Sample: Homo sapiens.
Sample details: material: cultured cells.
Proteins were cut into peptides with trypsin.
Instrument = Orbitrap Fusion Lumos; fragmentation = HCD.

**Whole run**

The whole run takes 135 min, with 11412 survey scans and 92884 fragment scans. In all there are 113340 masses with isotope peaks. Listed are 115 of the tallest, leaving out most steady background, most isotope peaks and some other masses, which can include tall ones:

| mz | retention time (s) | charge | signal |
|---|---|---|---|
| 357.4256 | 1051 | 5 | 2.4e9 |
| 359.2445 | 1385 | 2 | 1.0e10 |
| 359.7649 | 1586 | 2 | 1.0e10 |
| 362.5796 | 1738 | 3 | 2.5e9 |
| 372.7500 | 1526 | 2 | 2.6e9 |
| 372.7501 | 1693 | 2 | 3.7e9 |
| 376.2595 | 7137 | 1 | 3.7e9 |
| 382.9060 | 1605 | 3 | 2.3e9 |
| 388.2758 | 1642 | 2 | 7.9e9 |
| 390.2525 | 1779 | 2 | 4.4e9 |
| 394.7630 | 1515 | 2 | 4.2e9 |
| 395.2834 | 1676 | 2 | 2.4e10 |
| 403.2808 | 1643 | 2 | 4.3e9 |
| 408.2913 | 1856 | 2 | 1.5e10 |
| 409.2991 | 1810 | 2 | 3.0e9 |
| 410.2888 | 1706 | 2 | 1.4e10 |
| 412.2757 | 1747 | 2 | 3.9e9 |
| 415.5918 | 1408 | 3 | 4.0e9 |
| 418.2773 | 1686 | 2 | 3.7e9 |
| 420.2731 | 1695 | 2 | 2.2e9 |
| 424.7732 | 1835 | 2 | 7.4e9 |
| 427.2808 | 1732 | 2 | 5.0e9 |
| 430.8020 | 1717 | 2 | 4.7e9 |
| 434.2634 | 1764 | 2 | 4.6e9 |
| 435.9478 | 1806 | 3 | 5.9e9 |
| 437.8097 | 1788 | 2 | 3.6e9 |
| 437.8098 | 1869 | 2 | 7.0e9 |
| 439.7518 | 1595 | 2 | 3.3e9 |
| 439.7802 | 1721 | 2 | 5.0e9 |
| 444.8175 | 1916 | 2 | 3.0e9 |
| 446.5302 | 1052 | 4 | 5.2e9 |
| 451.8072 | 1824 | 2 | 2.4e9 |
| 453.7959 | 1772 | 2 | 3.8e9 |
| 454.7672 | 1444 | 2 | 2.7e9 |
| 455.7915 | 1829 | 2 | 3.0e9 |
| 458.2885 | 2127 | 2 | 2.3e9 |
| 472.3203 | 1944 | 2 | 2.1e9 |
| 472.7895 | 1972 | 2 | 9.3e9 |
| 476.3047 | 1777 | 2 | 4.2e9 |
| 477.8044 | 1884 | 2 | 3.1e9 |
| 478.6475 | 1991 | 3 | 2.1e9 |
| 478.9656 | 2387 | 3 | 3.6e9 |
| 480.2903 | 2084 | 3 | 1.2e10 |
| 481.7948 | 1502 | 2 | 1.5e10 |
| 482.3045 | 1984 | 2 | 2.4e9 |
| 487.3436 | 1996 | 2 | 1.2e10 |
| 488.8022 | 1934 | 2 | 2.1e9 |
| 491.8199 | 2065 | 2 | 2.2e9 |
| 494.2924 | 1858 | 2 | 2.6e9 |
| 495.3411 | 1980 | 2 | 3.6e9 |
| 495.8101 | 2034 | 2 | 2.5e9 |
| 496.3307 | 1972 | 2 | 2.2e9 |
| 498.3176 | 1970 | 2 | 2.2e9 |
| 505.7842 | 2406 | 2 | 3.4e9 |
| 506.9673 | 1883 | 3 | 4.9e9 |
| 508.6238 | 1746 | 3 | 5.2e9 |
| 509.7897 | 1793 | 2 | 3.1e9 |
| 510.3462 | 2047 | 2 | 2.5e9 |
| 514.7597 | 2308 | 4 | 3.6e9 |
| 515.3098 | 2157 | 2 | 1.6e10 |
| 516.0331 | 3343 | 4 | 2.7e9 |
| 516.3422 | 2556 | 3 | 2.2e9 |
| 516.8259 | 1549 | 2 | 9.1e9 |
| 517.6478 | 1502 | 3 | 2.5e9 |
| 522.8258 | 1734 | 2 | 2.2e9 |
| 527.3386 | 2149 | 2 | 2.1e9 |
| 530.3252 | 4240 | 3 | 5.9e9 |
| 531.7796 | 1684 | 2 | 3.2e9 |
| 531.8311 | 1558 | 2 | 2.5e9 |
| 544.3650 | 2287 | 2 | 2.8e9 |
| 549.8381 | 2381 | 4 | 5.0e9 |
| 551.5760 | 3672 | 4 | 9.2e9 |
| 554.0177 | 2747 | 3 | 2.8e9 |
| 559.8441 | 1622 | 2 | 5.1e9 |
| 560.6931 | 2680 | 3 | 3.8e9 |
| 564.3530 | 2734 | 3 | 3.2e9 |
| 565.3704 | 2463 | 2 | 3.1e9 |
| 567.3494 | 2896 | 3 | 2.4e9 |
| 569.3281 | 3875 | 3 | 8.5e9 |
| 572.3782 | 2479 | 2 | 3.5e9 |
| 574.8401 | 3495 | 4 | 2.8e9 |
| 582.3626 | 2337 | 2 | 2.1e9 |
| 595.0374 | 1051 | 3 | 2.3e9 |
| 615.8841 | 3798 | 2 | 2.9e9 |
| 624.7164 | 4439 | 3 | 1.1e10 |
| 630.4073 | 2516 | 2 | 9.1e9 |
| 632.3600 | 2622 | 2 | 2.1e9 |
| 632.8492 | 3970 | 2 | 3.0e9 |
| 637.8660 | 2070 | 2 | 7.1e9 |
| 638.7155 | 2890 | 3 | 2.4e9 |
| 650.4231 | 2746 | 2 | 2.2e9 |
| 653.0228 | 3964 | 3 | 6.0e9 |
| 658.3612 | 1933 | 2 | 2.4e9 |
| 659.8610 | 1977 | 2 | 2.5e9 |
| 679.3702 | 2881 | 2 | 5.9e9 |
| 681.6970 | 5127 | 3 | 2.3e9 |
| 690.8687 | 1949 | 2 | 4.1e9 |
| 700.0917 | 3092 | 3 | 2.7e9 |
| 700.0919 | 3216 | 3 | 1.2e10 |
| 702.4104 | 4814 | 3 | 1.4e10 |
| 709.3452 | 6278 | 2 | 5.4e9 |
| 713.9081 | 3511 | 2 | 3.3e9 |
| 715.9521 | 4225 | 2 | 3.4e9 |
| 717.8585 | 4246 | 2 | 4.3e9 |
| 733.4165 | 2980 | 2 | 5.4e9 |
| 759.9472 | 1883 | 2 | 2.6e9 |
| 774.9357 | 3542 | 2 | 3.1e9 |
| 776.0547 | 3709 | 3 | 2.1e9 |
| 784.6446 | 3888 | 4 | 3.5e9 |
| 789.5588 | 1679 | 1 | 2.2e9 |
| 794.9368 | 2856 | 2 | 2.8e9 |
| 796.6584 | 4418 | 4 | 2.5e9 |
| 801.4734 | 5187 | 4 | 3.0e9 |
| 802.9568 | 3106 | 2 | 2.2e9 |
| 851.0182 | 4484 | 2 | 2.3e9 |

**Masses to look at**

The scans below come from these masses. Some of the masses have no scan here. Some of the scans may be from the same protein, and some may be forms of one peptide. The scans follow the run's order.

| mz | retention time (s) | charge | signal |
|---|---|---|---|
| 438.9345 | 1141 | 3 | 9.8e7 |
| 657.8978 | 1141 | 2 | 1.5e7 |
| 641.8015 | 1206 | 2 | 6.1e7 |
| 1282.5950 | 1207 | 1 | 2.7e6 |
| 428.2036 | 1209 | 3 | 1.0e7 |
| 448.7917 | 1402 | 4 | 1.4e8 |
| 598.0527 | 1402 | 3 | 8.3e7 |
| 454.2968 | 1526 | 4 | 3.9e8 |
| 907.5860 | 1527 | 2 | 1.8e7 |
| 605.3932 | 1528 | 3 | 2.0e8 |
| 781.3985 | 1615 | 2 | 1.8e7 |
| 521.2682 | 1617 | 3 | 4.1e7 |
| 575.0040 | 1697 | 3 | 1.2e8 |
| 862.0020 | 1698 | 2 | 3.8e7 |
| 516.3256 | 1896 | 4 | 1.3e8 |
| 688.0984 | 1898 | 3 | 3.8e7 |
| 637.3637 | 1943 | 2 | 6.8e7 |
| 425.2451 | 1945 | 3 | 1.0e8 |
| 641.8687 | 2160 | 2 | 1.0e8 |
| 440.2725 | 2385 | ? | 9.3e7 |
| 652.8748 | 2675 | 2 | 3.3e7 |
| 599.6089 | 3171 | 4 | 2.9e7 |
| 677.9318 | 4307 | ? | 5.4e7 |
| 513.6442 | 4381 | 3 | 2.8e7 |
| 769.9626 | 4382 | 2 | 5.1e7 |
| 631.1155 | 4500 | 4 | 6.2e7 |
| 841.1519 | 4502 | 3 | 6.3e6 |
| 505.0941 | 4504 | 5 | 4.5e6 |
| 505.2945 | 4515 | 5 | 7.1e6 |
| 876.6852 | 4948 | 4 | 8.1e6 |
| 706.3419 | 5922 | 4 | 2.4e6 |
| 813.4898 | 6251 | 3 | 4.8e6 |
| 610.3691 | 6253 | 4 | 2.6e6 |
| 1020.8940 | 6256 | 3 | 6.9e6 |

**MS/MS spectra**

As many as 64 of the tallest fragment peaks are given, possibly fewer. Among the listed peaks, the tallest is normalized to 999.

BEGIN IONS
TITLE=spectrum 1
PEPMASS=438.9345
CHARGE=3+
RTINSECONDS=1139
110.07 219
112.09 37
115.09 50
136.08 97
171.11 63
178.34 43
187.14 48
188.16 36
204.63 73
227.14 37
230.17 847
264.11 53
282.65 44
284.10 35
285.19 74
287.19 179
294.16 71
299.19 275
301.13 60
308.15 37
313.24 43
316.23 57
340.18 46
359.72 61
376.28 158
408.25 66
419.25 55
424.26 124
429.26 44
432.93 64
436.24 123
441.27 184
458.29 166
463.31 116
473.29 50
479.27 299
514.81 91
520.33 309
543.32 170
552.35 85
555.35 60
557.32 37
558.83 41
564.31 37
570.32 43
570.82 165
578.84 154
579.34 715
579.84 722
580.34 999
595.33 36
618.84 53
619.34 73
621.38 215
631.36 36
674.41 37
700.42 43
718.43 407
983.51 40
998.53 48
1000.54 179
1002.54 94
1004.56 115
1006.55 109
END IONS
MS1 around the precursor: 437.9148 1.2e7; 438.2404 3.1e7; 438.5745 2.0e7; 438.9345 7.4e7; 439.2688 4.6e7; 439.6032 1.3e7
Candidate sequences:
#1 [+229.1629]-GPGRPTGSK[+229.1629] (very high)
Protein: High mobility group protein B2 (HMGB2, P26583)
Fragment ions: y1 376.28 | y2 463.31 | y3 520.33 | y4 621.38 | y5 718.43 | y5²⁺ 359.72 | y8²⁺ 514.81 | b1 287.19 | b3 441.27 | b4²⁺ 299.19 | y5-H2O 700.42 | y6-NH3²⁺ 429.26 | b4-NH3 580.34 | prec-H2O³⁺ 432.93 | Imm-R-NH3 112.09 | tag ion 230.17

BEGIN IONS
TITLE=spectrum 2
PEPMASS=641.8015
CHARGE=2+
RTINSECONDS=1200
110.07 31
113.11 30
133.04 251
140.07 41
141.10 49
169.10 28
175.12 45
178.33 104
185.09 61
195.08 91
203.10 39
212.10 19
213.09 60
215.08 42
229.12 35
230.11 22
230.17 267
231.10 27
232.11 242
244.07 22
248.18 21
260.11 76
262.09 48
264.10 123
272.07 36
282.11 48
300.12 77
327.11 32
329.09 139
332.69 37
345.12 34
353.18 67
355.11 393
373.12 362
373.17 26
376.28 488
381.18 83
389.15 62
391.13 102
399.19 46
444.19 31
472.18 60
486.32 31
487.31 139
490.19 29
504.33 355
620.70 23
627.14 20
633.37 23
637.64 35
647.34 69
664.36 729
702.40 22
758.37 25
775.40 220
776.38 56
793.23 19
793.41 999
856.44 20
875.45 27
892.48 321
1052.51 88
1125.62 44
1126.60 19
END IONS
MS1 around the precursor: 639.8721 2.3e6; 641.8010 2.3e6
Candidate sequences:
#1 ETC[+57.0215]VEC[+57.0215]QK[+229.1629] (very high)
Protein: LIM domain and actin-binding protein 1 (LIMA1, Q9UHB6)
Fragment ions: y1 376.28 | y2 504.33 | y3 664.36 | y4 793.41 | y5 892.48 | y6 1052.51 | b2 231.10 | b3 391.13 | b4 490.19 | y2-H2O 486.32 | y2-NH3 487.31 | y3-NH3 647.34 | y4-H2O 775.40 | y4-NH3 776.38 | y5-NH3 875.45 | b2-H2O 213.09 | b3-H2O 373.12 | b4-H2O 472.18 | a2 203.10 | VE internal 229.12 | C[+57.0215]V-CO internal 232.11 | TC[+57.0215]-H2O internal 244.07 | C[+57.0215]V internal 260.11 | TC[+57.0215] internal 262.09 | C[+57.0215]VE internal 389.15 | Imm-C(cam) 133.04 | tag ion 230.17

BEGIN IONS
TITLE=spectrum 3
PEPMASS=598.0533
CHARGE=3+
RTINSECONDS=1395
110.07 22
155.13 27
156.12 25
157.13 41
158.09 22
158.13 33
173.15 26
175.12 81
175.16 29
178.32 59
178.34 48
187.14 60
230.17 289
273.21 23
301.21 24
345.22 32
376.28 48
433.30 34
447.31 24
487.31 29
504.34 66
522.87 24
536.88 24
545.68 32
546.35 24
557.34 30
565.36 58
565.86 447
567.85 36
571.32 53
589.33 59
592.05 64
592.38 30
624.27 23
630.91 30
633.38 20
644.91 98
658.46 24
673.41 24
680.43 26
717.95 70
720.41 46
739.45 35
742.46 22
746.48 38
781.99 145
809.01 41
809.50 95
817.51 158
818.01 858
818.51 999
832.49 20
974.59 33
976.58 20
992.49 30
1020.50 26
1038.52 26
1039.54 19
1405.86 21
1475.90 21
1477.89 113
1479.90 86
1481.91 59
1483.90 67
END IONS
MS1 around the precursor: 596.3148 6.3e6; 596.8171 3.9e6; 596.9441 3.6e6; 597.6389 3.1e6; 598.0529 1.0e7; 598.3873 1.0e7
Candidate sequences:
#1 [+229.1629]-AK[+229.1629]GK[+229.1629]SEAGK[+229.1629] (high)
Protein: High mobility group protein B2 (HMGB2, P26583)
Fragment ions: y1 376.28 | y2 433.30 | y3 504.34 | y4 633.38 | y5 720.41 | y7²⁺ 567.85 | y8²⁺ 746.48 | b1 301.21 | b2 658.46 | b4²⁺ 536.88 | b6²⁺ 644.91 | b7²⁺ 680.43 | y3-NH3 487.31 | a1 273.21 | prec-H2O³⁺ 592.05 | prec-NH3³⁺ 592.38 | tag ion 230.17

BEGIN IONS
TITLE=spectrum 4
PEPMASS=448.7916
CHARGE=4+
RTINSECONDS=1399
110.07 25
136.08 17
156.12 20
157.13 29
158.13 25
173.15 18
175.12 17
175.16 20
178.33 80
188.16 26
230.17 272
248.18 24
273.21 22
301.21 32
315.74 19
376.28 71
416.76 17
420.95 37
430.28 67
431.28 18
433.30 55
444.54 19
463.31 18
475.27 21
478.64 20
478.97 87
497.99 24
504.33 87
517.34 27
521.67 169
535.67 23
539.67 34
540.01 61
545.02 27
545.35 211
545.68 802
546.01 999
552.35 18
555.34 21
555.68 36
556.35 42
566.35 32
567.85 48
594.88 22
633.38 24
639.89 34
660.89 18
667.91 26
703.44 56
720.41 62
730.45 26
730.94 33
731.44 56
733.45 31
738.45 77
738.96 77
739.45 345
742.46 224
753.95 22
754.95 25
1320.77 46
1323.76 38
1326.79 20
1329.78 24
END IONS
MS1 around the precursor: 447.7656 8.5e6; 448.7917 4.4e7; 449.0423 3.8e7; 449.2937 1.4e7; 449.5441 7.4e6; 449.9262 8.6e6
The same neutral mass as scan 3, in a different charge state and at about the same time. The peaks in common include scan 3's b1, y1, y2, y3, y4, y5 and y7²⁺.
Candidate sequences:
#1 [+229.1629]-AK[+229.1629]GK[+229.1629]SEAGK[+229.1629] (high)
Protein: High mobility group protein B2 (HMGB2, P26583)
Fragment ions: y1 376.28 | y2 433.30 | y3 504.33 | y4 633.38 | y5 720.41 | y7²⁺ 567.85 | y8³⁺ 497.99 | b1 301.21 | b6³⁺ 430.28 | a1 273.21 | tag ion 230.17

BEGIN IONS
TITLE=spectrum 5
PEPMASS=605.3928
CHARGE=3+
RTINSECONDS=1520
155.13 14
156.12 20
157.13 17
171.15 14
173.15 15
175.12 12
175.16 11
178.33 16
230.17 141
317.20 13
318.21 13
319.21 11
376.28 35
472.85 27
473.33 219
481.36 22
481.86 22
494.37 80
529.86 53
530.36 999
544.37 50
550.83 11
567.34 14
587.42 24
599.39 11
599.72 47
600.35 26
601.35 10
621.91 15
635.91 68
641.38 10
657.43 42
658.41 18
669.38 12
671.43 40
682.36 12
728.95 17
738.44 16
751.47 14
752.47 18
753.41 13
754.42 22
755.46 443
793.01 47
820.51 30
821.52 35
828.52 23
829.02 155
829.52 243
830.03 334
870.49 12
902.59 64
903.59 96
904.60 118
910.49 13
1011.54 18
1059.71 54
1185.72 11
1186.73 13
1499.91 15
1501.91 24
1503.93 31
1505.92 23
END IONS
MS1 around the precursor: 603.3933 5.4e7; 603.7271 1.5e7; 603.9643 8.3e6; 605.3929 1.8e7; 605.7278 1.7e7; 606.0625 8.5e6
Candidate sequences:
#1 [+229.1629]-K[+229.1629]K[+229.1629]DPNAPK[+229.1629] (very high)
Protein: High mobility group protein B2 (HMGB2, P26583) (or a close relative)
Fragment ions: y1 376.28 | y2 473.33 | y3 544.37 | y4 658.41 | y5 755.46 | y6 870.49 | b1 587.42 | b2²⁺ 472.85 | b3 1059.71 | b3²⁺ 530.36 | b5²⁺ 635.91 | b6²⁺ 671.43 | y4-NH3 641.38 | y5-NH3 738.44 | prec-H2O³⁺ 599.39 | prec-NH3³⁺ 599.72 | tag ion 230.17

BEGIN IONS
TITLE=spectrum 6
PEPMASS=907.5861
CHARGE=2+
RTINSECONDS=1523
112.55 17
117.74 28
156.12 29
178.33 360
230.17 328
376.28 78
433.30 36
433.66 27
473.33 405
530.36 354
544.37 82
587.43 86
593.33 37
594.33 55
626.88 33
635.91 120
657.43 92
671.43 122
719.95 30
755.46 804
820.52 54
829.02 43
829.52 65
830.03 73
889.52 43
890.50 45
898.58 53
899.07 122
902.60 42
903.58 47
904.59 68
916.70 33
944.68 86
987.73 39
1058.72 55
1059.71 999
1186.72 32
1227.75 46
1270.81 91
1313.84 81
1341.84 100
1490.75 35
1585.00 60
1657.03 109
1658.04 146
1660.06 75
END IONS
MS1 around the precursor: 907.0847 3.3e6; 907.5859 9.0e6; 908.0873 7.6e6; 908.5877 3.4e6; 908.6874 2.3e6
Same neutral mass as scan 5, at another charge and at about the same time. Shared peaks include that scan's b1, b3, b5²⁺, b6²⁺, y1, y2, y3 and y5.
Candidate sequences:
#1 [+229.1629]-K[+229.1629]K[+229.1629]DPNAPK[+229.1629] (very high)
Protein: High mobility group protein B2 (HMGB2, P26583) (or a close relative)
Fragment ions: y1 376.28 | y2 473.33 | y3 544.37 | y5 755.46 | y7 1227.75 | b1 587.43 | b2 944.68 | b3 1059.71 | b5 1270.81 | b5²⁺ 635.91 | b6 1341.84 | b6²⁺ 671.43 | b7²⁺ 719.95 | a2 916.70 | a6 1313.84 | prec-H2O²⁺ 898.58 | prec-NH3²⁺ 899.07 | tag ion 230.17

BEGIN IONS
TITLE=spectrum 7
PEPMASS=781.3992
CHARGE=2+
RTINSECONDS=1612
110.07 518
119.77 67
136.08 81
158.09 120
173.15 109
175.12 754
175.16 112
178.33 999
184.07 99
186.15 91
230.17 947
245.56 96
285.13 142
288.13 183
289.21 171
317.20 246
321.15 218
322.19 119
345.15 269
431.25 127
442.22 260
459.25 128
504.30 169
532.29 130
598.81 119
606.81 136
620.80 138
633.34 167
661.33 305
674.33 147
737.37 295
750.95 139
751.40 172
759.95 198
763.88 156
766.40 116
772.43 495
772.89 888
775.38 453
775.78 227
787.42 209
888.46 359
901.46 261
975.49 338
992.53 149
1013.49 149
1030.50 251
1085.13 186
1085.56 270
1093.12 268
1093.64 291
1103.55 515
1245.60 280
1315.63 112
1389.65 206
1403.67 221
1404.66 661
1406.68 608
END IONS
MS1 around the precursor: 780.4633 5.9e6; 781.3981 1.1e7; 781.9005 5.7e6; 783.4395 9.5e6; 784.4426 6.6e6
Candidate sequences:
#1 [+229.1629]-SNTENLSQHFR (very high)
Protein: LIM domain and actin-binding protein 1 (LIMA1, Q9UHB6)
Fragment ions: y1 175.12 | y2 322.19 | y3 459.25 | y5 674.33 | y6 787.42 | y7 901.46 | y8 1030.50 | y10 1245.60 | b1 317.20 | b2 431.25 | b3 532.29 | b4 661.33 | b5 775.38 | b6 888.46 | b7 975.49 | b8 1103.55 | b9²⁺ 620.80 | y1-NH3 158.09 | y3-NH3 442.22 | y8-NH3 1013.49 | a1 289.21 | a3 504.30 | a4 633.34 | prec-NH3²⁺ 772.89 | HF internal 285.13 | Imm-H 110.07 | tag ion 230.17

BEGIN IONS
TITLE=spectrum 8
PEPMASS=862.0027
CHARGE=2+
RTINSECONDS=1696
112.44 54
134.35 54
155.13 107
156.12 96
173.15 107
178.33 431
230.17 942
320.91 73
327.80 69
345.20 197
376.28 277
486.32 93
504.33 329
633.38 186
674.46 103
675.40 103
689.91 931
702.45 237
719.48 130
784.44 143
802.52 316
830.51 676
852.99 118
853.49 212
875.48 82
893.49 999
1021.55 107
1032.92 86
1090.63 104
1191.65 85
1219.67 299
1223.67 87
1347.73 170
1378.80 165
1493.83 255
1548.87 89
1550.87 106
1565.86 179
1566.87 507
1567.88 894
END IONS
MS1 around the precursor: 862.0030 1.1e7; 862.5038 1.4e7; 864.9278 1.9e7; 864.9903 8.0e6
Candidate sequences:
#1 [+229.1629]-DK[+229.1629]QPYEQK[+229.1629] (very high)
Protein: High mobility group protein B2 (HMGB2, P26583)
Fragment ions: y1 376.28 | y2 504.33 | y3 633.38 | y5 893.49 | y6 1021.55 | y7 1378.80 | y7²⁺ 689.91 | b1 345.20 | b2 702.45 | b3 830.51 | b5 1090.63 | b6 1219.67 | b7 1347.73 | y2-H2O 486.32 | y5-H2O 875.48 | a2 674.46 | a3 802.52 | prec-H2O²⁺ 852.99 | prec-NH3²⁺ 853.49 | tag ion 230.17

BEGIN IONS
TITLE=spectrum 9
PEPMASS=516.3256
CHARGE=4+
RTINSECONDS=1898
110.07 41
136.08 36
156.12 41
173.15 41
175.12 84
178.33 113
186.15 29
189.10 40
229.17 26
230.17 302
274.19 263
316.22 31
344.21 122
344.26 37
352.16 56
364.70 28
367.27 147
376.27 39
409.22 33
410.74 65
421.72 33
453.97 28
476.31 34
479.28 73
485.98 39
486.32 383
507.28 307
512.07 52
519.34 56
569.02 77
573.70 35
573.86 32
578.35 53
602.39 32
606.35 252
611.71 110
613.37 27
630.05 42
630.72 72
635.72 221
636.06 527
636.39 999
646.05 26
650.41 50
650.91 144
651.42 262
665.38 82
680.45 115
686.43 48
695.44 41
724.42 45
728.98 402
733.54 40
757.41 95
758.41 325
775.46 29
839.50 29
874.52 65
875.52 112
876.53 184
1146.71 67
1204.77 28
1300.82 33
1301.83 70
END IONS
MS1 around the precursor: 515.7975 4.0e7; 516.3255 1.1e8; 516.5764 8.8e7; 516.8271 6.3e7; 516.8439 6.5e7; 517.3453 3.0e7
Candidate sequences:
#1 [+229.1629]-NYVPPK[+229.1629]GDK[+229.1629]K[+229.1629] (very high)
Protein: High mobility group protein B2 (HMGB2, P26583)
Fragment ions: y1 376.27 | y2 733.54 | y2²⁺ 367.27 | y6²⁺ 680.45 | y6³⁺ 453.97 | y7²⁺ 728.98 | y7³⁺ 486.32 | y8³⁺ 519.34 | y9³⁺ 573.70 | b1 344.21 | b2 507.28 | b3 606.35 | b8²⁺ 665.38 | a1 316.22 | a2 479.28 | a3 578.35 | prec-NH3⁴⁺ 512.07 | PPK[+229.1629]GD internal 724.42 | Imm-Y 136.08 | tag ion 230.17

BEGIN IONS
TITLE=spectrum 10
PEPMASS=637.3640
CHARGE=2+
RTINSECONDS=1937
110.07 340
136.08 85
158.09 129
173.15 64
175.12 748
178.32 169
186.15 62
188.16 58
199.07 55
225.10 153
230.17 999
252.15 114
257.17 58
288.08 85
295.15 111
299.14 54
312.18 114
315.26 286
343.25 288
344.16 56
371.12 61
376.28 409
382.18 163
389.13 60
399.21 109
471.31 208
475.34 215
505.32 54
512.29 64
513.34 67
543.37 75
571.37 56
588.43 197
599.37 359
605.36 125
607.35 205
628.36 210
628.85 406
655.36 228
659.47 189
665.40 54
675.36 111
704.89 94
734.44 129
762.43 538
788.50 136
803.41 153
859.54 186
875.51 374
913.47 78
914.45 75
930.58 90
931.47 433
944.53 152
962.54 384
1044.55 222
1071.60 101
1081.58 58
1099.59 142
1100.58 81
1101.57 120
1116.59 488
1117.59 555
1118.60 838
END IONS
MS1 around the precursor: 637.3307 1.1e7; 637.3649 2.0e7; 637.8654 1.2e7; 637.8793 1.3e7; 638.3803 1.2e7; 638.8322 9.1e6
Candidate sequences:
#1 [+229.1629]-IQQYISHR (very high)
Protein: Endoribonuclease LACTB2 (LACTB2, Q53H82)
Fragment ions: y1 175.12 | y2 312.18 | y3 399.21 | y4 512.29 | y5 675.36 | y6 803.41 | y7 931.47 | b1 343.25 | b2 471.31 | b3 599.37 | b4 762.43 | b5 875.51 | b6 962.54 | b7 1099.59 | y1-NH3 158.09 | y2-NH3 295.15 | y3-NH3 382.18 | y7-H2O 913.47 | y7-NH3 914.45 | b6-H2O 944.53 | a1 315.26 | a3 571.37 | a4 734.44 | prec-H2O²⁺ 628.36 | prec-NH3²⁺ 628.85 | SH internal 225.10 | Imm-H 110.07 | Imm-Y 136.08 | tag ion 230.17

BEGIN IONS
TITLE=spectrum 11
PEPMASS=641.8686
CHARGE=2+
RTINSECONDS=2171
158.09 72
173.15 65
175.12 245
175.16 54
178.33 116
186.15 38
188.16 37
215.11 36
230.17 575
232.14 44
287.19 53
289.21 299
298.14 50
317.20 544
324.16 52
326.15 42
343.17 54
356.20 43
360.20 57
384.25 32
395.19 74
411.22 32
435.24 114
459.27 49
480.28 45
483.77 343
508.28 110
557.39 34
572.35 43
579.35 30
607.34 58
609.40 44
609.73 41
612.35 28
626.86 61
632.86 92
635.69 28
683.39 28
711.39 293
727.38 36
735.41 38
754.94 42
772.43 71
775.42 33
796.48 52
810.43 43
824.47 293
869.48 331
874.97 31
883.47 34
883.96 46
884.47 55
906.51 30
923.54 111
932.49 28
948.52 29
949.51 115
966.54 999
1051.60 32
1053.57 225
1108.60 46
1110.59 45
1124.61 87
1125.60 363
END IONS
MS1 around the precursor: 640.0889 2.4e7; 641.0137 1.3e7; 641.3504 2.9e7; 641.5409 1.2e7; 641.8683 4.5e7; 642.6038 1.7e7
Candidate sequences:
#1 [+229.1629]-SPPEALVQGR (very high)
Protein: LIM domain and actin-binding protein 1 (LIMA1, Q9UHB6)
Fragment ions: y1 175.12 | y2 232.14 | y3 360.20 | y4 459.27 | y5 572.35 | y7 772.43 | y8 869.48 | y8²⁺ 435.24 | y9 966.54 | y9²⁺ 483.77 | b1 317.20 | b5 711.39 | b6 824.47 | b7 923.54 | b8 1051.60 | y1-NH3 158.09 | y2-NH3 215.11 | y3-NH3 343.17 | y9-H2O 948.52 | y9-NH3 949.51 | a1 289.21 | a5 683.39 | a6 796.48 | prec-H2O²⁺ 632.86 | PEA internal 298.14 | PPE internal 324.16 | PPEA internal 395.19 | PEAL internal 411.22 | PPEAL internal 508.28 | PPEALV internal 607.34 | tag ion 230.17

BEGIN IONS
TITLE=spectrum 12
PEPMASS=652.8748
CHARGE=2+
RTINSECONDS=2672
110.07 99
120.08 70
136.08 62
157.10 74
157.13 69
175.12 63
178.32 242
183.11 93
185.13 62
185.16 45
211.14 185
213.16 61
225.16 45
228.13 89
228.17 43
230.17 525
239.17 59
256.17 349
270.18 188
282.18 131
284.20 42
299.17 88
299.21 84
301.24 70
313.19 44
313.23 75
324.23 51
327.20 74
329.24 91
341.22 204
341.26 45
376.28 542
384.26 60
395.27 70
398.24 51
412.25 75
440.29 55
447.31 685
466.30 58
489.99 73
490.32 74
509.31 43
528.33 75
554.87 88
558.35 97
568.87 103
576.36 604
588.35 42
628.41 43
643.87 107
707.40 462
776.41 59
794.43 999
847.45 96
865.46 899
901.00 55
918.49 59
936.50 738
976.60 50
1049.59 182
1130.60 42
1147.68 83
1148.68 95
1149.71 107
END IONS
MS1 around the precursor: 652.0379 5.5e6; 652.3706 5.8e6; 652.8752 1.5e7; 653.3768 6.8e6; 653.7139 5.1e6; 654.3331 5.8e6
Candidate sequences:
#1 VGVLAASMEAK[+229.1629] (very high)
Protein: LIM domain and actin-binding protein 1 (LIMA1, Q9UHB6)
Fragment ions: y1 376.28 | y2 447.31 | y3 576.36 | y4 707.40 | y5 794.43 | y6 865.46 | y7 936.50 | y8 1049.59 | b2 157.10 | b3 256.17 | b5 440.29 | y3-H2O 558.35 | y6-H2O 847.45 | y7-H2O 918.49 | a3 228.17 | prec-H2O²⁺ 643.87 | LA-CO internal 157.13 | LA internal 185.13 | VL-CO internal 185.16 | VL internal 213.16 | GVL internal 270.18 | VLA internal 284.20 | GVLA internal 341.22 | tag ion 230.17

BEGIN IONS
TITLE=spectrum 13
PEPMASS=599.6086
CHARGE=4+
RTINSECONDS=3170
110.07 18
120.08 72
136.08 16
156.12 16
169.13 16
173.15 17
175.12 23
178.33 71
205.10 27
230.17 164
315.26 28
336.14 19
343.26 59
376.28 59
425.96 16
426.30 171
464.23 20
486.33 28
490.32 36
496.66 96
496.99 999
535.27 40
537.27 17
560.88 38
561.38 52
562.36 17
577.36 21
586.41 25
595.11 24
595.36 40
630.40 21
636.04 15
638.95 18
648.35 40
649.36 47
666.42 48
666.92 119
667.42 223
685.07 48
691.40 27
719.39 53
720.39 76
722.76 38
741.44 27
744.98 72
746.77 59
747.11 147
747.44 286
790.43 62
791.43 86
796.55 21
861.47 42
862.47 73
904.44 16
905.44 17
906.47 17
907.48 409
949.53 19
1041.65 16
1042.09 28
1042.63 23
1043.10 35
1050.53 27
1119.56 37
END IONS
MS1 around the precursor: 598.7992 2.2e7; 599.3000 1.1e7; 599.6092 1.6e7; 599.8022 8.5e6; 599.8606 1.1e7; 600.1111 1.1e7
Candidate sequences:
#1 [+229.1629]-IFSNTDPDK[+229.1629]K[+229.1629]WK[+229.1629] (very high)
Protein: Endoribonuclease LACTB2 (LACTB2, Q53H82)
Fragment ions: y1 376.28 | y2 562.36 | y4²⁺ 638.95 | y4³⁺ 426.30 | y6²⁺ 744.98 | y6³⁺ 496.99 | y10³⁺ 636.04 | y11³⁺ 685.07 | b1 343.26 | b2 490.32 | b3 577.36 | b4 691.40 | b6 907.48 | b8 1119.56 | a1 315.26 | prec-H2O⁴⁺ 595.11 | prec-NH3⁴⁺ 595.36 | Imm-F 120.08 | tag ion 230.17

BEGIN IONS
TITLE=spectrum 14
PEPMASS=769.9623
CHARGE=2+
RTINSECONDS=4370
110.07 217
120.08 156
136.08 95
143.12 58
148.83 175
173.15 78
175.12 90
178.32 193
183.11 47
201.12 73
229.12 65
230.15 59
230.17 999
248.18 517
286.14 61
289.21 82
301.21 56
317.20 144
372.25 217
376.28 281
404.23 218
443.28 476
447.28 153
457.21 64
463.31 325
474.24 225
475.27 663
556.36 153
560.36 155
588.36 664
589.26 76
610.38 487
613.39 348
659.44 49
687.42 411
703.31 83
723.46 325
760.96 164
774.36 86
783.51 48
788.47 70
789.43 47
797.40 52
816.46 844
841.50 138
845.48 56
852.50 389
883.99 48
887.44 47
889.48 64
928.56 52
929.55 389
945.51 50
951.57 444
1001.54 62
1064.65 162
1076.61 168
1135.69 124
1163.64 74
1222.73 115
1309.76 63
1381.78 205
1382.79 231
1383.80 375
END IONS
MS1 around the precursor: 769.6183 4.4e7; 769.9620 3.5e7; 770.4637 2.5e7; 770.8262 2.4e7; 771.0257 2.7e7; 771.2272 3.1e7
Candidate sequences:
#1 [+229.1629]-SSAIVEIFSK[+229.1629] (very high)
Protein: LIM domain and actin-binding protein 1 (LIMA1, Q9UHB6)
Fragment ions: y1 376.28 | y2 463.31 | y3 610.38 | y4 723.46 | y5 852.50 | y6 951.57 | y7 1064.65 | y8 1135.69 | y9 1222.73 | b1 317.20 | b2 404.23 | b3 475.27 | b4 588.36 | b5 687.42 | b6 816.46 | b7 929.55 | b8 1076.61 | b9 1163.64 | a1 289.21 | a3 447.28 | a4 560.36 | a6 788.47 | prec-H2O²⁺ 760.96 | VE-CO internal 201.12 | VE internal 229.12 | Imm-F 120.08 | tag ion 230.17

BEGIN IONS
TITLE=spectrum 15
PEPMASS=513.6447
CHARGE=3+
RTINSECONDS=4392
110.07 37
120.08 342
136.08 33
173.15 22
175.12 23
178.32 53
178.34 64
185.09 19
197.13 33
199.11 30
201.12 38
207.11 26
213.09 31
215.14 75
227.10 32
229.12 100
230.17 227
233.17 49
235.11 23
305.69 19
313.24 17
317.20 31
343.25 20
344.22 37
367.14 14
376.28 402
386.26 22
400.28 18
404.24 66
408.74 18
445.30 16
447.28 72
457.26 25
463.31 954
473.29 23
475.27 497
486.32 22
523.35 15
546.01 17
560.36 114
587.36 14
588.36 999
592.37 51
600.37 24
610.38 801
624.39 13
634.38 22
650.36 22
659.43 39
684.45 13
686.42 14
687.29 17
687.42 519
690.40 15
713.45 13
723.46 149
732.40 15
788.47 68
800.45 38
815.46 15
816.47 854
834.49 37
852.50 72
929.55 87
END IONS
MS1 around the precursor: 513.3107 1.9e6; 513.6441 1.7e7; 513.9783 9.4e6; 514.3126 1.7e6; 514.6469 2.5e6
Same neutral mass as scan 14, at another charge and at about the same time. The peaks in common include that scan's b5, b6, b7, y1, y2, y3, y4 and y5.
Candidate sequences:
#1 [+229.1629]-SSAIVEIFSK[+229.1629] (very high)
Protein: LIM domain and actin-binding protein 1 (LIMA1, Q9UHB6)
Fragment ions: y1 376.28 | y2 463.31 | y3 610.38 | y3²⁺ 305.69 | y4 723.46 | y5 852.50 | b1 317.20 | b2 404.24 | b3 475.27 | b4 588.36 | b5 687.42 | b6 816.47 | b7 929.55 | y2-H2O 445.30 | y3-H2O 592.37 | y5-H2O 834.49 | b3-H2O 457.26 | a3 447.28 | a4 560.36 | a5 659.43 | a6 788.47 | VE-CO internal 201.12 | FS-CO internal 207.11 | VE internal 229.12 | FS internal 235.11 | Imm-F 120.08 | tag ion 230.17

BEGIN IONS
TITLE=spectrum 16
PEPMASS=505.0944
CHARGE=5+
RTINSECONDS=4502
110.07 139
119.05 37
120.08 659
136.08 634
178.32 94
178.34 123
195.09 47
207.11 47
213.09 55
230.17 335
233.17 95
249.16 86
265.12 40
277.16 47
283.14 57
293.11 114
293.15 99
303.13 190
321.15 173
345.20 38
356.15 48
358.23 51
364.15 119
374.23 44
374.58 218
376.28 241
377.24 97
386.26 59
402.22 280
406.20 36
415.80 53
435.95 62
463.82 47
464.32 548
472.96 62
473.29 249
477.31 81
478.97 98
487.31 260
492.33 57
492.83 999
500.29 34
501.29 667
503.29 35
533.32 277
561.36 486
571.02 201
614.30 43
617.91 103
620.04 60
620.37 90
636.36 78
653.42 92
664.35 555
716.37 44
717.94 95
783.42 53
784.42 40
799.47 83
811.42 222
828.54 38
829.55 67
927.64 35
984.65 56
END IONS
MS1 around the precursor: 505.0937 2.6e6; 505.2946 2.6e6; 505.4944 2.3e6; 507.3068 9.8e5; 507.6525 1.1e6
Candidate sequences:
#1 [+229.1629]-DGVYFLYEALHGPPK[+229.1629]K[+229.1629] (very high)
Protein: Adenylosuccinate synthetase isozyme 2 (ADSS2, P30520)
Fragment ions: y1 376.28 | y3²⁺ 415.80 | y4 927.64 | y4²⁺ 464.32 | y5 984.65 | y5²⁺ 492.83 | y6²⁺ 561.36 | y6³⁺ 374.58 | y7²⁺ 617.91 | y8²⁺ 653.42 | y8³⁺ 435.95 | y9²⁺ 717.94 | y9³⁺ 478.97 | y10²⁺ 799.47 | y10³⁺ 533.32 | y11³⁺ 571.02 | y12³⁺ 620.04 | b1 345.20 | b2 402.22 | b3 501.29 | b4 664.35 | b5 811.42 | a2 374.23 | a3 473.29 | a4 636.36 | a5 783.42 | HG internal 195.09 | LY-CO internal 249.16 | YE-CO internal 265.12 | LY internal 277.16 | YE internal 293.11 | YEA internal 364.15 | LYE internal 406.20 | Imm-H 110.07 | Imm-F 120.08 | Imm-Y 136.08 | tag ion 230.17 | y12³⁺ isotope 620.37

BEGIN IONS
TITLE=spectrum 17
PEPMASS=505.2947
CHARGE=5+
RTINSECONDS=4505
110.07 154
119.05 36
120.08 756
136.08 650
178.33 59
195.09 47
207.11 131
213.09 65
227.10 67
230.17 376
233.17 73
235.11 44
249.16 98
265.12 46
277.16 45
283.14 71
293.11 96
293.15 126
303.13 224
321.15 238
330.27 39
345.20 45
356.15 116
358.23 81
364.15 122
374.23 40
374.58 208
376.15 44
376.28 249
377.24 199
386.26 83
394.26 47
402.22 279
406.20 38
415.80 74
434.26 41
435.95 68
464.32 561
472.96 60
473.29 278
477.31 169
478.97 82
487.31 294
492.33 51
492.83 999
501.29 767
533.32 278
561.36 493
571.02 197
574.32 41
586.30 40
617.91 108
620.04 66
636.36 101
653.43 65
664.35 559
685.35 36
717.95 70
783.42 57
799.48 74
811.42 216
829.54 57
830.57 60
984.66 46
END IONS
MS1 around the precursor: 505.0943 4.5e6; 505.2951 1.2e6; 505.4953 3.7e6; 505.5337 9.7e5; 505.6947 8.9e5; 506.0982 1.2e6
Candidate sequences:
#1 [+229.1629]-DGVYFLYEALHGPPK[+229.1629]K[+229.1629] as its M+1 isotope (very high)
Protein: Adenylosuccinate synthetase isozyme 2 (ADSS2, P30520)
Fragment ions: y1 376.28 | y3²⁺ 415.80 | y4²⁺ 464.32 | y5 984.66 | y5²⁺ 492.83 | y6²⁺ 561.36 | y6³⁺ 374.58 | y7²⁺ 617.91 | y8²⁺ 653.43 | y8³⁺ 435.95 | y9²⁺ 717.95 | y9³⁺ 478.97 | y10²⁺ 799.48 | y10³⁺ 533.32 | y11³⁺ 571.02 | y12³⁺ 620.04 | b1 345.20 | b2 402.22 | b3 501.29 | b4 664.35 | b5 811.42 | a2 374.23 | a3 473.29 | a4 636.36 | a5 783.42 | HG internal 195.09 | LY-CO internal 249.16 | YE-CO internal 265.12 | LY internal 277.16 | YE internal 293.11 | YEA internal 364.15 | LYE internal 406.20 | Imm-H 110.07 | Imm-F 120.08 | Imm-Y 136.08 | tag ion 230.17

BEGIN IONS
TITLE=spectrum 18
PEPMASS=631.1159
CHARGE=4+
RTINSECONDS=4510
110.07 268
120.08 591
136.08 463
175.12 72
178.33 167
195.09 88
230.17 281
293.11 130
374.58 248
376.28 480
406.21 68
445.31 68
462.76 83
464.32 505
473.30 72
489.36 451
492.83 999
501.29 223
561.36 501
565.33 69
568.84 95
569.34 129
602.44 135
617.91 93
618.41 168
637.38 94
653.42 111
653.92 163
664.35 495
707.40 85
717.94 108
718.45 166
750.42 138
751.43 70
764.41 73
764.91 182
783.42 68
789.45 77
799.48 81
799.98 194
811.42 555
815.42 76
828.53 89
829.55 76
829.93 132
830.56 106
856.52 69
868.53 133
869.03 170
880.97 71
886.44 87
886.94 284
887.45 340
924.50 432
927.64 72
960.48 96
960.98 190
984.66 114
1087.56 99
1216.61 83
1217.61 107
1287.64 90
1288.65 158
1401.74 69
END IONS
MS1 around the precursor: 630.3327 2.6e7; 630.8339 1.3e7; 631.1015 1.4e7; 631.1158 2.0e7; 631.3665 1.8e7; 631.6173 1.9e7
The same neutral mass as scan 16, in a different charge state and at about the same time. Shared peaks include scan 16's y5, y5²⁺, y6²⁺, y6³⁺, y7²⁺, y8²⁺, y9²⁺ and y10²⁺.
Candidate sequences:
#1 [+229.1629]-DGVYFLYEALHGPPK[+229.1629]K[+229.1629] (very high)
Protein: Adenylosuccinate synthetase isozyme 2 (ADSS2, P30520)
Fragment ions: y1 376.28 | y4 927.64 | y4²⁺ 464.32 | y5 984.66 | y5²⁺ 492.83 | y6²⁺ 561.36 | y6³⁺ 374.58 | y7²⁺ 617.91 | y8²⁺ 653.42 | y9²⁺ 717.94 | y10²⁺ 799.48 | b3 501.29 | b4 664.35 | b5 811.42 | b6 924.50 | b7 1087.56 | b8 1216.61 | b9 1287.64 | a3 473.30 | a5 783.42 | HG internal 195.09 | YE internal 293.11 | Imm-H 110.07 | Imm-F 120.08 | Imm-Y 136.08 | tag ion 230.17 | y8²⁺ isotope 653.92 | y9²⁺ isotope 718.45 | b8 isotope 1217.61

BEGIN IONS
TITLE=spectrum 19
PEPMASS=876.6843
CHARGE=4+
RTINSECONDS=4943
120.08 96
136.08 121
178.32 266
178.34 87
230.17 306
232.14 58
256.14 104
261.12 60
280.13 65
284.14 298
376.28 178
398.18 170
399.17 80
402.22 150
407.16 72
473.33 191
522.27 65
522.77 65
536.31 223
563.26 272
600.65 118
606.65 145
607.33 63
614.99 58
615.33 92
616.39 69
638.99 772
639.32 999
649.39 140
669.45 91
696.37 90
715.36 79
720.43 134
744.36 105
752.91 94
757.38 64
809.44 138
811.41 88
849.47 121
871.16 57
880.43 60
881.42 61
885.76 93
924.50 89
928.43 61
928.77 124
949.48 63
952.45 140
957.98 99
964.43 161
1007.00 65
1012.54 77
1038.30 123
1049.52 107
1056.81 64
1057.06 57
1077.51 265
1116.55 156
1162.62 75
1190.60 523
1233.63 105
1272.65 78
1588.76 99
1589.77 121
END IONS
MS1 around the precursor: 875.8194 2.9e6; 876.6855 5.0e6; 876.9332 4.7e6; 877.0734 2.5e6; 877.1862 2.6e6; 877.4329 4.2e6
Candidate sequences:
#1 [+229.1629]-GDAAVRDELMAAVRDN[+0.9840]NMAPYYEALC[+57.0215]K[+229.1629] as its M+1 isotope (high)
Protein: 26S proteasome non-ATPase regulatory subunit 6 (PSMD6, Q15008)
Fragment ions: y1 376.28 | y2 536.31 | y3 649.39 | y4 720.43 | y5 849.47 | y6 1012.54 | y8 1272.65 | y11 1588.76 | b2 402.22 | b8²⁺ 522.27 | b12²⁺ 715.36 | b15³⁺ 600.65 | b16²⁺ 957.98 | b16³⁺ 638.99 | b19³⁺ 744.36 | b23³⁺ 928.43 | b16-NH3²⁺ 949.48 | Imm-Y 136.08 | tag ion 230.17 | b8²⁺ isotope 522.77 | b16³⁺ isotope 639.32 | b23³⁺ isotope 928.77 | y11 isotope 1589.77

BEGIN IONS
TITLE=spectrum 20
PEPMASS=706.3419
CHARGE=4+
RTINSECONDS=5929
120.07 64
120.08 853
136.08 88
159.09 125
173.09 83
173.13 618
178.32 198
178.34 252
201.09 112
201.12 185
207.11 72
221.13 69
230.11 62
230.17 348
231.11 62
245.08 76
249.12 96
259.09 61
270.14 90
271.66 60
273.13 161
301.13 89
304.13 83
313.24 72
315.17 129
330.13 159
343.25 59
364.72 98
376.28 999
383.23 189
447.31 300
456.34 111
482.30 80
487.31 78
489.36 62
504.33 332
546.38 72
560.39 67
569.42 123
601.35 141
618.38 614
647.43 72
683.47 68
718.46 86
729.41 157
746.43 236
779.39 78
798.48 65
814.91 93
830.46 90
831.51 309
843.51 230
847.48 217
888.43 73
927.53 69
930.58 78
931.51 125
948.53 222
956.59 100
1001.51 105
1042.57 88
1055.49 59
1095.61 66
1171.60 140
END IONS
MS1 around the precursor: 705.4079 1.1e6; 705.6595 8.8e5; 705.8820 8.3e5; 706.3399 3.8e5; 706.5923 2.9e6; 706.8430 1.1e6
Candidate sequences:
#1 SLNWSSFVDNTFAEEFTTQNQK[+229.1629] (high)
Protein: LIM domain and actin-binding protein 1 (LIMA1, Q9UHB6)
Fragment ions: y1 376.28 | y2 504.33 | y3 618.38 | y4 746.43 | y5 847.48 | y6 948.53 | y7 1095.61 | b2 201.12 | b3 315.17 | y2-NH3 487.31 | y3-NH3 601.35 | y4-NH3 729.41 | y5-NH3 830.46 | y6-NH3 931.51 | a2 173.13 | AE-CO internal 173.09 | AE internal 201.09 | TF-CO internal 221.13 | TQ internal 230.11 | TF-H2O internal 231.11 | TF internal 249.12 | EE internal 259.09 | NW-CO internal 273.13 | NW internal 301.13 | AEE internal 330.13 | Imm-F 120.08 | Imm-W 159.09 | tag ion 230.17

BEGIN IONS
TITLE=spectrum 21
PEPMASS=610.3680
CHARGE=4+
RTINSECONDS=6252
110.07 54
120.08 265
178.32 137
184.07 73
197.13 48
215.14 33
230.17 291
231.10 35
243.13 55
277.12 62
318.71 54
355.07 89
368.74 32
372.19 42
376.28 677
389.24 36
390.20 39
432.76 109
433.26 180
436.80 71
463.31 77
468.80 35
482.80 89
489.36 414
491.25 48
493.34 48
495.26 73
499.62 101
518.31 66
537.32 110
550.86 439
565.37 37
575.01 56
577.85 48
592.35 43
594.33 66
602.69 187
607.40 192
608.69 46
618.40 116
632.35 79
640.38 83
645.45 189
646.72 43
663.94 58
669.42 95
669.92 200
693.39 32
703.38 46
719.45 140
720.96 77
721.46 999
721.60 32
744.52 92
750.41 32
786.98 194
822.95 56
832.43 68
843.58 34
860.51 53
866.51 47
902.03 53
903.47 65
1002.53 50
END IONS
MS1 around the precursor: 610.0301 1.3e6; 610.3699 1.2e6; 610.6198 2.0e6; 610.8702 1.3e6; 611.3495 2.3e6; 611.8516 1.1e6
Candidate sequences:
#1 [+229.1629]-ALTK[+229.1629]LDILDMFTEIK[+229.1629] (very high)
Protein: Adenylosuccinate synthetase isozyme 2 (ADSS2, P30520)
Fragment ions: y1 376.28 | y2 489.36 | y3 618.40 | y4 719.45 | y5 866.51 | b4²⁺ 436.80 | b5²⁺ 493.34 | b6²⁺ 550.86 | b7²⁺ 607.40 | b8²⁺ 663.94 | b9²⁺ 721.46 | b10²⁺ 786.98 | b11²⁺ 860.51 | b12-H2O²⁺ 902.03 | LT-H2O internal 197.13 | LT internal 215.14 | TE internal 231.10 | EI internal 243.13 | FTEI internal 491.25 | Imm-F 120.08 | tag ion 230.17

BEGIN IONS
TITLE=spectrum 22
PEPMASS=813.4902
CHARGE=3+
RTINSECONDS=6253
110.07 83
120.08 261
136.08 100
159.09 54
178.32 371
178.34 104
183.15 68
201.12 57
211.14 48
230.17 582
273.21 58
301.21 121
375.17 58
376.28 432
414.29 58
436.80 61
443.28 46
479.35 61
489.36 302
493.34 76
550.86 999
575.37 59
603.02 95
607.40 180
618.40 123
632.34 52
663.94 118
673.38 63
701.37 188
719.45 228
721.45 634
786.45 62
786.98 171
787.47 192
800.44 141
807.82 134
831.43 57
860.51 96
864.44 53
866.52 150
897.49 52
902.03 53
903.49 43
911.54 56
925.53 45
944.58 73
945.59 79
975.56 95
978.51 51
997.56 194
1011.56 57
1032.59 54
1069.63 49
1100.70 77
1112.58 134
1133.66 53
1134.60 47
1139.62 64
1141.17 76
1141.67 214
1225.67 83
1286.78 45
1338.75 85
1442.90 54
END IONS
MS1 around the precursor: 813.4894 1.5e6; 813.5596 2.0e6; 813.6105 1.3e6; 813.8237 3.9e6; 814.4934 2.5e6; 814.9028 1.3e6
The same neutral mass as scan 21, in a different charge state and at about the same time. The peaks in common include that scan's b9²⁺, b10²⁺, b11²⁺, y1, y2, y3, y4 and y5.
Candidate sequences:
#1 [+229.1629]-ALTK[+229.1629]LDILDMFTEIK[+229.1629] (very high)
Protein: Adenylosuccinate synthetase isozyme 2 (ADSS2, P30520)
Fragment ions: y1 376.28 | y2 489.36 | y3 618.40 | y4 719.45 | y5 866.52 | y6 997.56 | y7 1112.58 | y8 1225.67 | y9 1338.75 | y14²⁺ 1069.63 | b1 301.21 | b2 414.29 | b4²⁺ 436.80 | b5²⁺ 493.34 | b6 1100.70 | b6²⁺ 550.86 | b7²⁺ 607.40 | b8²⁺ 663.94 | b9²⁺ 721.45 | b10²⁺ 786.98 | b11²⁺ 860.51 | b13²⁺ 975.56 | b12-H2O²⁺ 902.03 | a1 273.21 | prec-NH3³⁺ 807.82 | Imm-F 120.08 | tag ion 230.17 | b10²⁺ isotope 787.47

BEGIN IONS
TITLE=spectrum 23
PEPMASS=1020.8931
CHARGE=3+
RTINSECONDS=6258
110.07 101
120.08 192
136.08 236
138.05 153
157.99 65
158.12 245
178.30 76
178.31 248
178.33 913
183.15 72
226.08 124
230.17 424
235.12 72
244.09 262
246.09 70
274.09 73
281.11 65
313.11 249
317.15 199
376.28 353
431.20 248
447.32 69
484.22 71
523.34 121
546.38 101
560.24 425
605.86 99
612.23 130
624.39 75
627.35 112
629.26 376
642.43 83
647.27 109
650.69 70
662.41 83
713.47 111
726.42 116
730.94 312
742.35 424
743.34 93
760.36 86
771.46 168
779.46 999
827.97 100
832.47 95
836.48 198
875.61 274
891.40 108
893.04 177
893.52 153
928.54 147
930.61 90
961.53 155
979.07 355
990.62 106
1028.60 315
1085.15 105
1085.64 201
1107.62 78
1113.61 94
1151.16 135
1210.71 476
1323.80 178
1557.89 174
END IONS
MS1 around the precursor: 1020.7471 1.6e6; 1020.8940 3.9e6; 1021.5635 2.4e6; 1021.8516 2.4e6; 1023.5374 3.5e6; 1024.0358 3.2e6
Candidate sequences: none found

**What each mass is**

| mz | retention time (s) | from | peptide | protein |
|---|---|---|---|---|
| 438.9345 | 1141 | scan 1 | [+229.1629]-GPGRPTGSK[+229.1629] | HMGB2 |
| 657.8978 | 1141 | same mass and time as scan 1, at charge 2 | [+229.1629]-GPGRPTGSK[+229.1629] | HMGB2 |
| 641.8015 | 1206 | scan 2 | ETC[+57.0215]VEC[+57.0215]QK[+229.1629] | LIMA1 |
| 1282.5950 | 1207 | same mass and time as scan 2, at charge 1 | ETC[+57.0215]VEC[+57.0215]QK[+229.1629] | LIMA1 |
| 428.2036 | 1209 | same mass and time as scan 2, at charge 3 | ETC[+57.0215]VEC[+57.0215]QK[+229.1629] | LIMA1 |
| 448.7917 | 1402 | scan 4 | [+229.1629]-AK[+229.1629]GK[+229.1629]SEAGK[+229.1629] | HMGB2 |
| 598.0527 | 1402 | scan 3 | [+229.1629]-AK[+229.1629]GK[+229.1629]SEAGK[+229.1629] | HMGB2 |
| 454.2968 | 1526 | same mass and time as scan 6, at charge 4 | [+229.1629]-K[+229.1629]K[+229.1629]DPNAPK[+229.1629] | HMGB2 (or a close relative) |
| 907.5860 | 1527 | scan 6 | [+229.1629]-K[+229.1629]K[+229.1629]DPNAPK[+229.1629] | HMGB2 (or a close relative) |
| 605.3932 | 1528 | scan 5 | [+229.1629]-K[+229.1629]K[+229.1629]DPNAPK[+229.1629] | HMGB2 (or a close relative) |
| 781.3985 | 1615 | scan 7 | [+229.1629]-SNTENLSQHFR | LIMA1 |
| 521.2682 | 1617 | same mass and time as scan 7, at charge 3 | [+229.1629]-SNTENLSQHFR | LIMA1 |
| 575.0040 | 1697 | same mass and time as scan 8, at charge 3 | [+229.1629]-DK[+229.1629]QPYEQK[+229.1629] | HMGB2 |
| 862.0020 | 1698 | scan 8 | [+229.1629]-DK[+229.1629]QPYEQK[+229.1629] | HMGB2 |
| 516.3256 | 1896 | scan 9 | [+229.1629]-NYVPPK[+229.1629]GDK[+229.1629]K[+229.1629] | HMGB2 |
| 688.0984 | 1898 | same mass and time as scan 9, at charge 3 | [+229.1629]-NYVPPK[+229.1629]GDK[+229.1629]K[+229.1629] | HMGB2 |
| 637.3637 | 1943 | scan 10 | [+229.1629]-IQQYISHR | LACTB2 |
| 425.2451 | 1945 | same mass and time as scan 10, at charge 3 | [+229.1629]-IQQYISHR | LACTB2 |
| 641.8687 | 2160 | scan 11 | [+229.1629]-SPPEALVQGR | LIMA1 |
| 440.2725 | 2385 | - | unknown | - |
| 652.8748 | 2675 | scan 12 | VGVLAASMEAK[+229.1629] | LIMA1 |
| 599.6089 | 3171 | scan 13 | [+229.1629]-IFSNTDPDK[+229.1629]K[+229.1629]WK[+229.1629] | LACTB2 |
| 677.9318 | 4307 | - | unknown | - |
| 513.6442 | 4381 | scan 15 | [+229.1629]-SSAIVEIFSK[+229.1629] | LIMA1 |
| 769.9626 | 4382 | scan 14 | [+229.1629]-SSAIVEIFSK[+229.1629] | LIMA1 |
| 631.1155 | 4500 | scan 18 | [+229.1629]-DGVYFLYEALHGPPK[+229.1629]K[+229.1629] | ADSS2 |
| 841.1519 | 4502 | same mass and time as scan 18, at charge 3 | [+229.1629]-DGVYFLYEALHGPPK[+229.1629]K[+229.1629] | ADSS2 |
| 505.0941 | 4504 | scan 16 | [+229.1629]-DGVYFLYEALHGPPK[+229.1629]K[+229.1629] | ADSS2 |
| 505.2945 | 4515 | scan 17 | [+229.1629]-DGVYFLYEALHGPPK[+229.1629]K[+229.1629] as its M+1 isotope | ADSS2 |
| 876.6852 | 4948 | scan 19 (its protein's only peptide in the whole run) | [+229.1629]-GDAAVRDELMAAVRDN[+0.9840]NMAPYYEALC[+57.0215]K[+229.1629] as its M+1 isotope | PSMD6 (rests on one peptide) |
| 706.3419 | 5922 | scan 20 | SLNWSSFVDNTFAEEFTTQNQK[+229.1629] | LIMA1 |
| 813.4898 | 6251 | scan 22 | [+229.1629]-ALTK[+229.1629]LDILDMFTEIK[+229.1629] | ADSS2 |
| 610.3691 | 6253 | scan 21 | [+229.1629]-ALTK[+229.1629]LDILDMFTEIK[+229.1629] | ADSS2 |
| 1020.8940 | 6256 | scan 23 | unknown | - |

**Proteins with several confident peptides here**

- Scans 1, 3, 4, 5, 6, 8 and 9: 5 peptides of High mobility group protein B2 (HMGB2, P26583). These scans cover residues 77-86, 89-96, 140-147, 164-172 and 174-182 of its 209 residues. 1 of the peptides could also come from a close relative.
- Scans 2, 7, 11, 12, 14, 15 and 20: 6 peptides of LIM domain and actin-binding protein 1 (LIMA1, Q9UHB6). These scans cover residues 31-40, 55-65, 132-141, 388-395, 501-511 and 704-725 of its 759 residues.
- Scans 10 and 13: 2 peptides of Endoribonuclease LACTB2 (LACTB2, Q53H82). These scans cover residues 210-217 and 274-285 of its 288 residues.
- Scans 16, 17, 18, 21 and 22: 2 peptides of Adenylosuccinate synthetase isozyme 2 (ADSS2, P30520). These scans cover residues 233-248 and 359-373 of its 456 residues.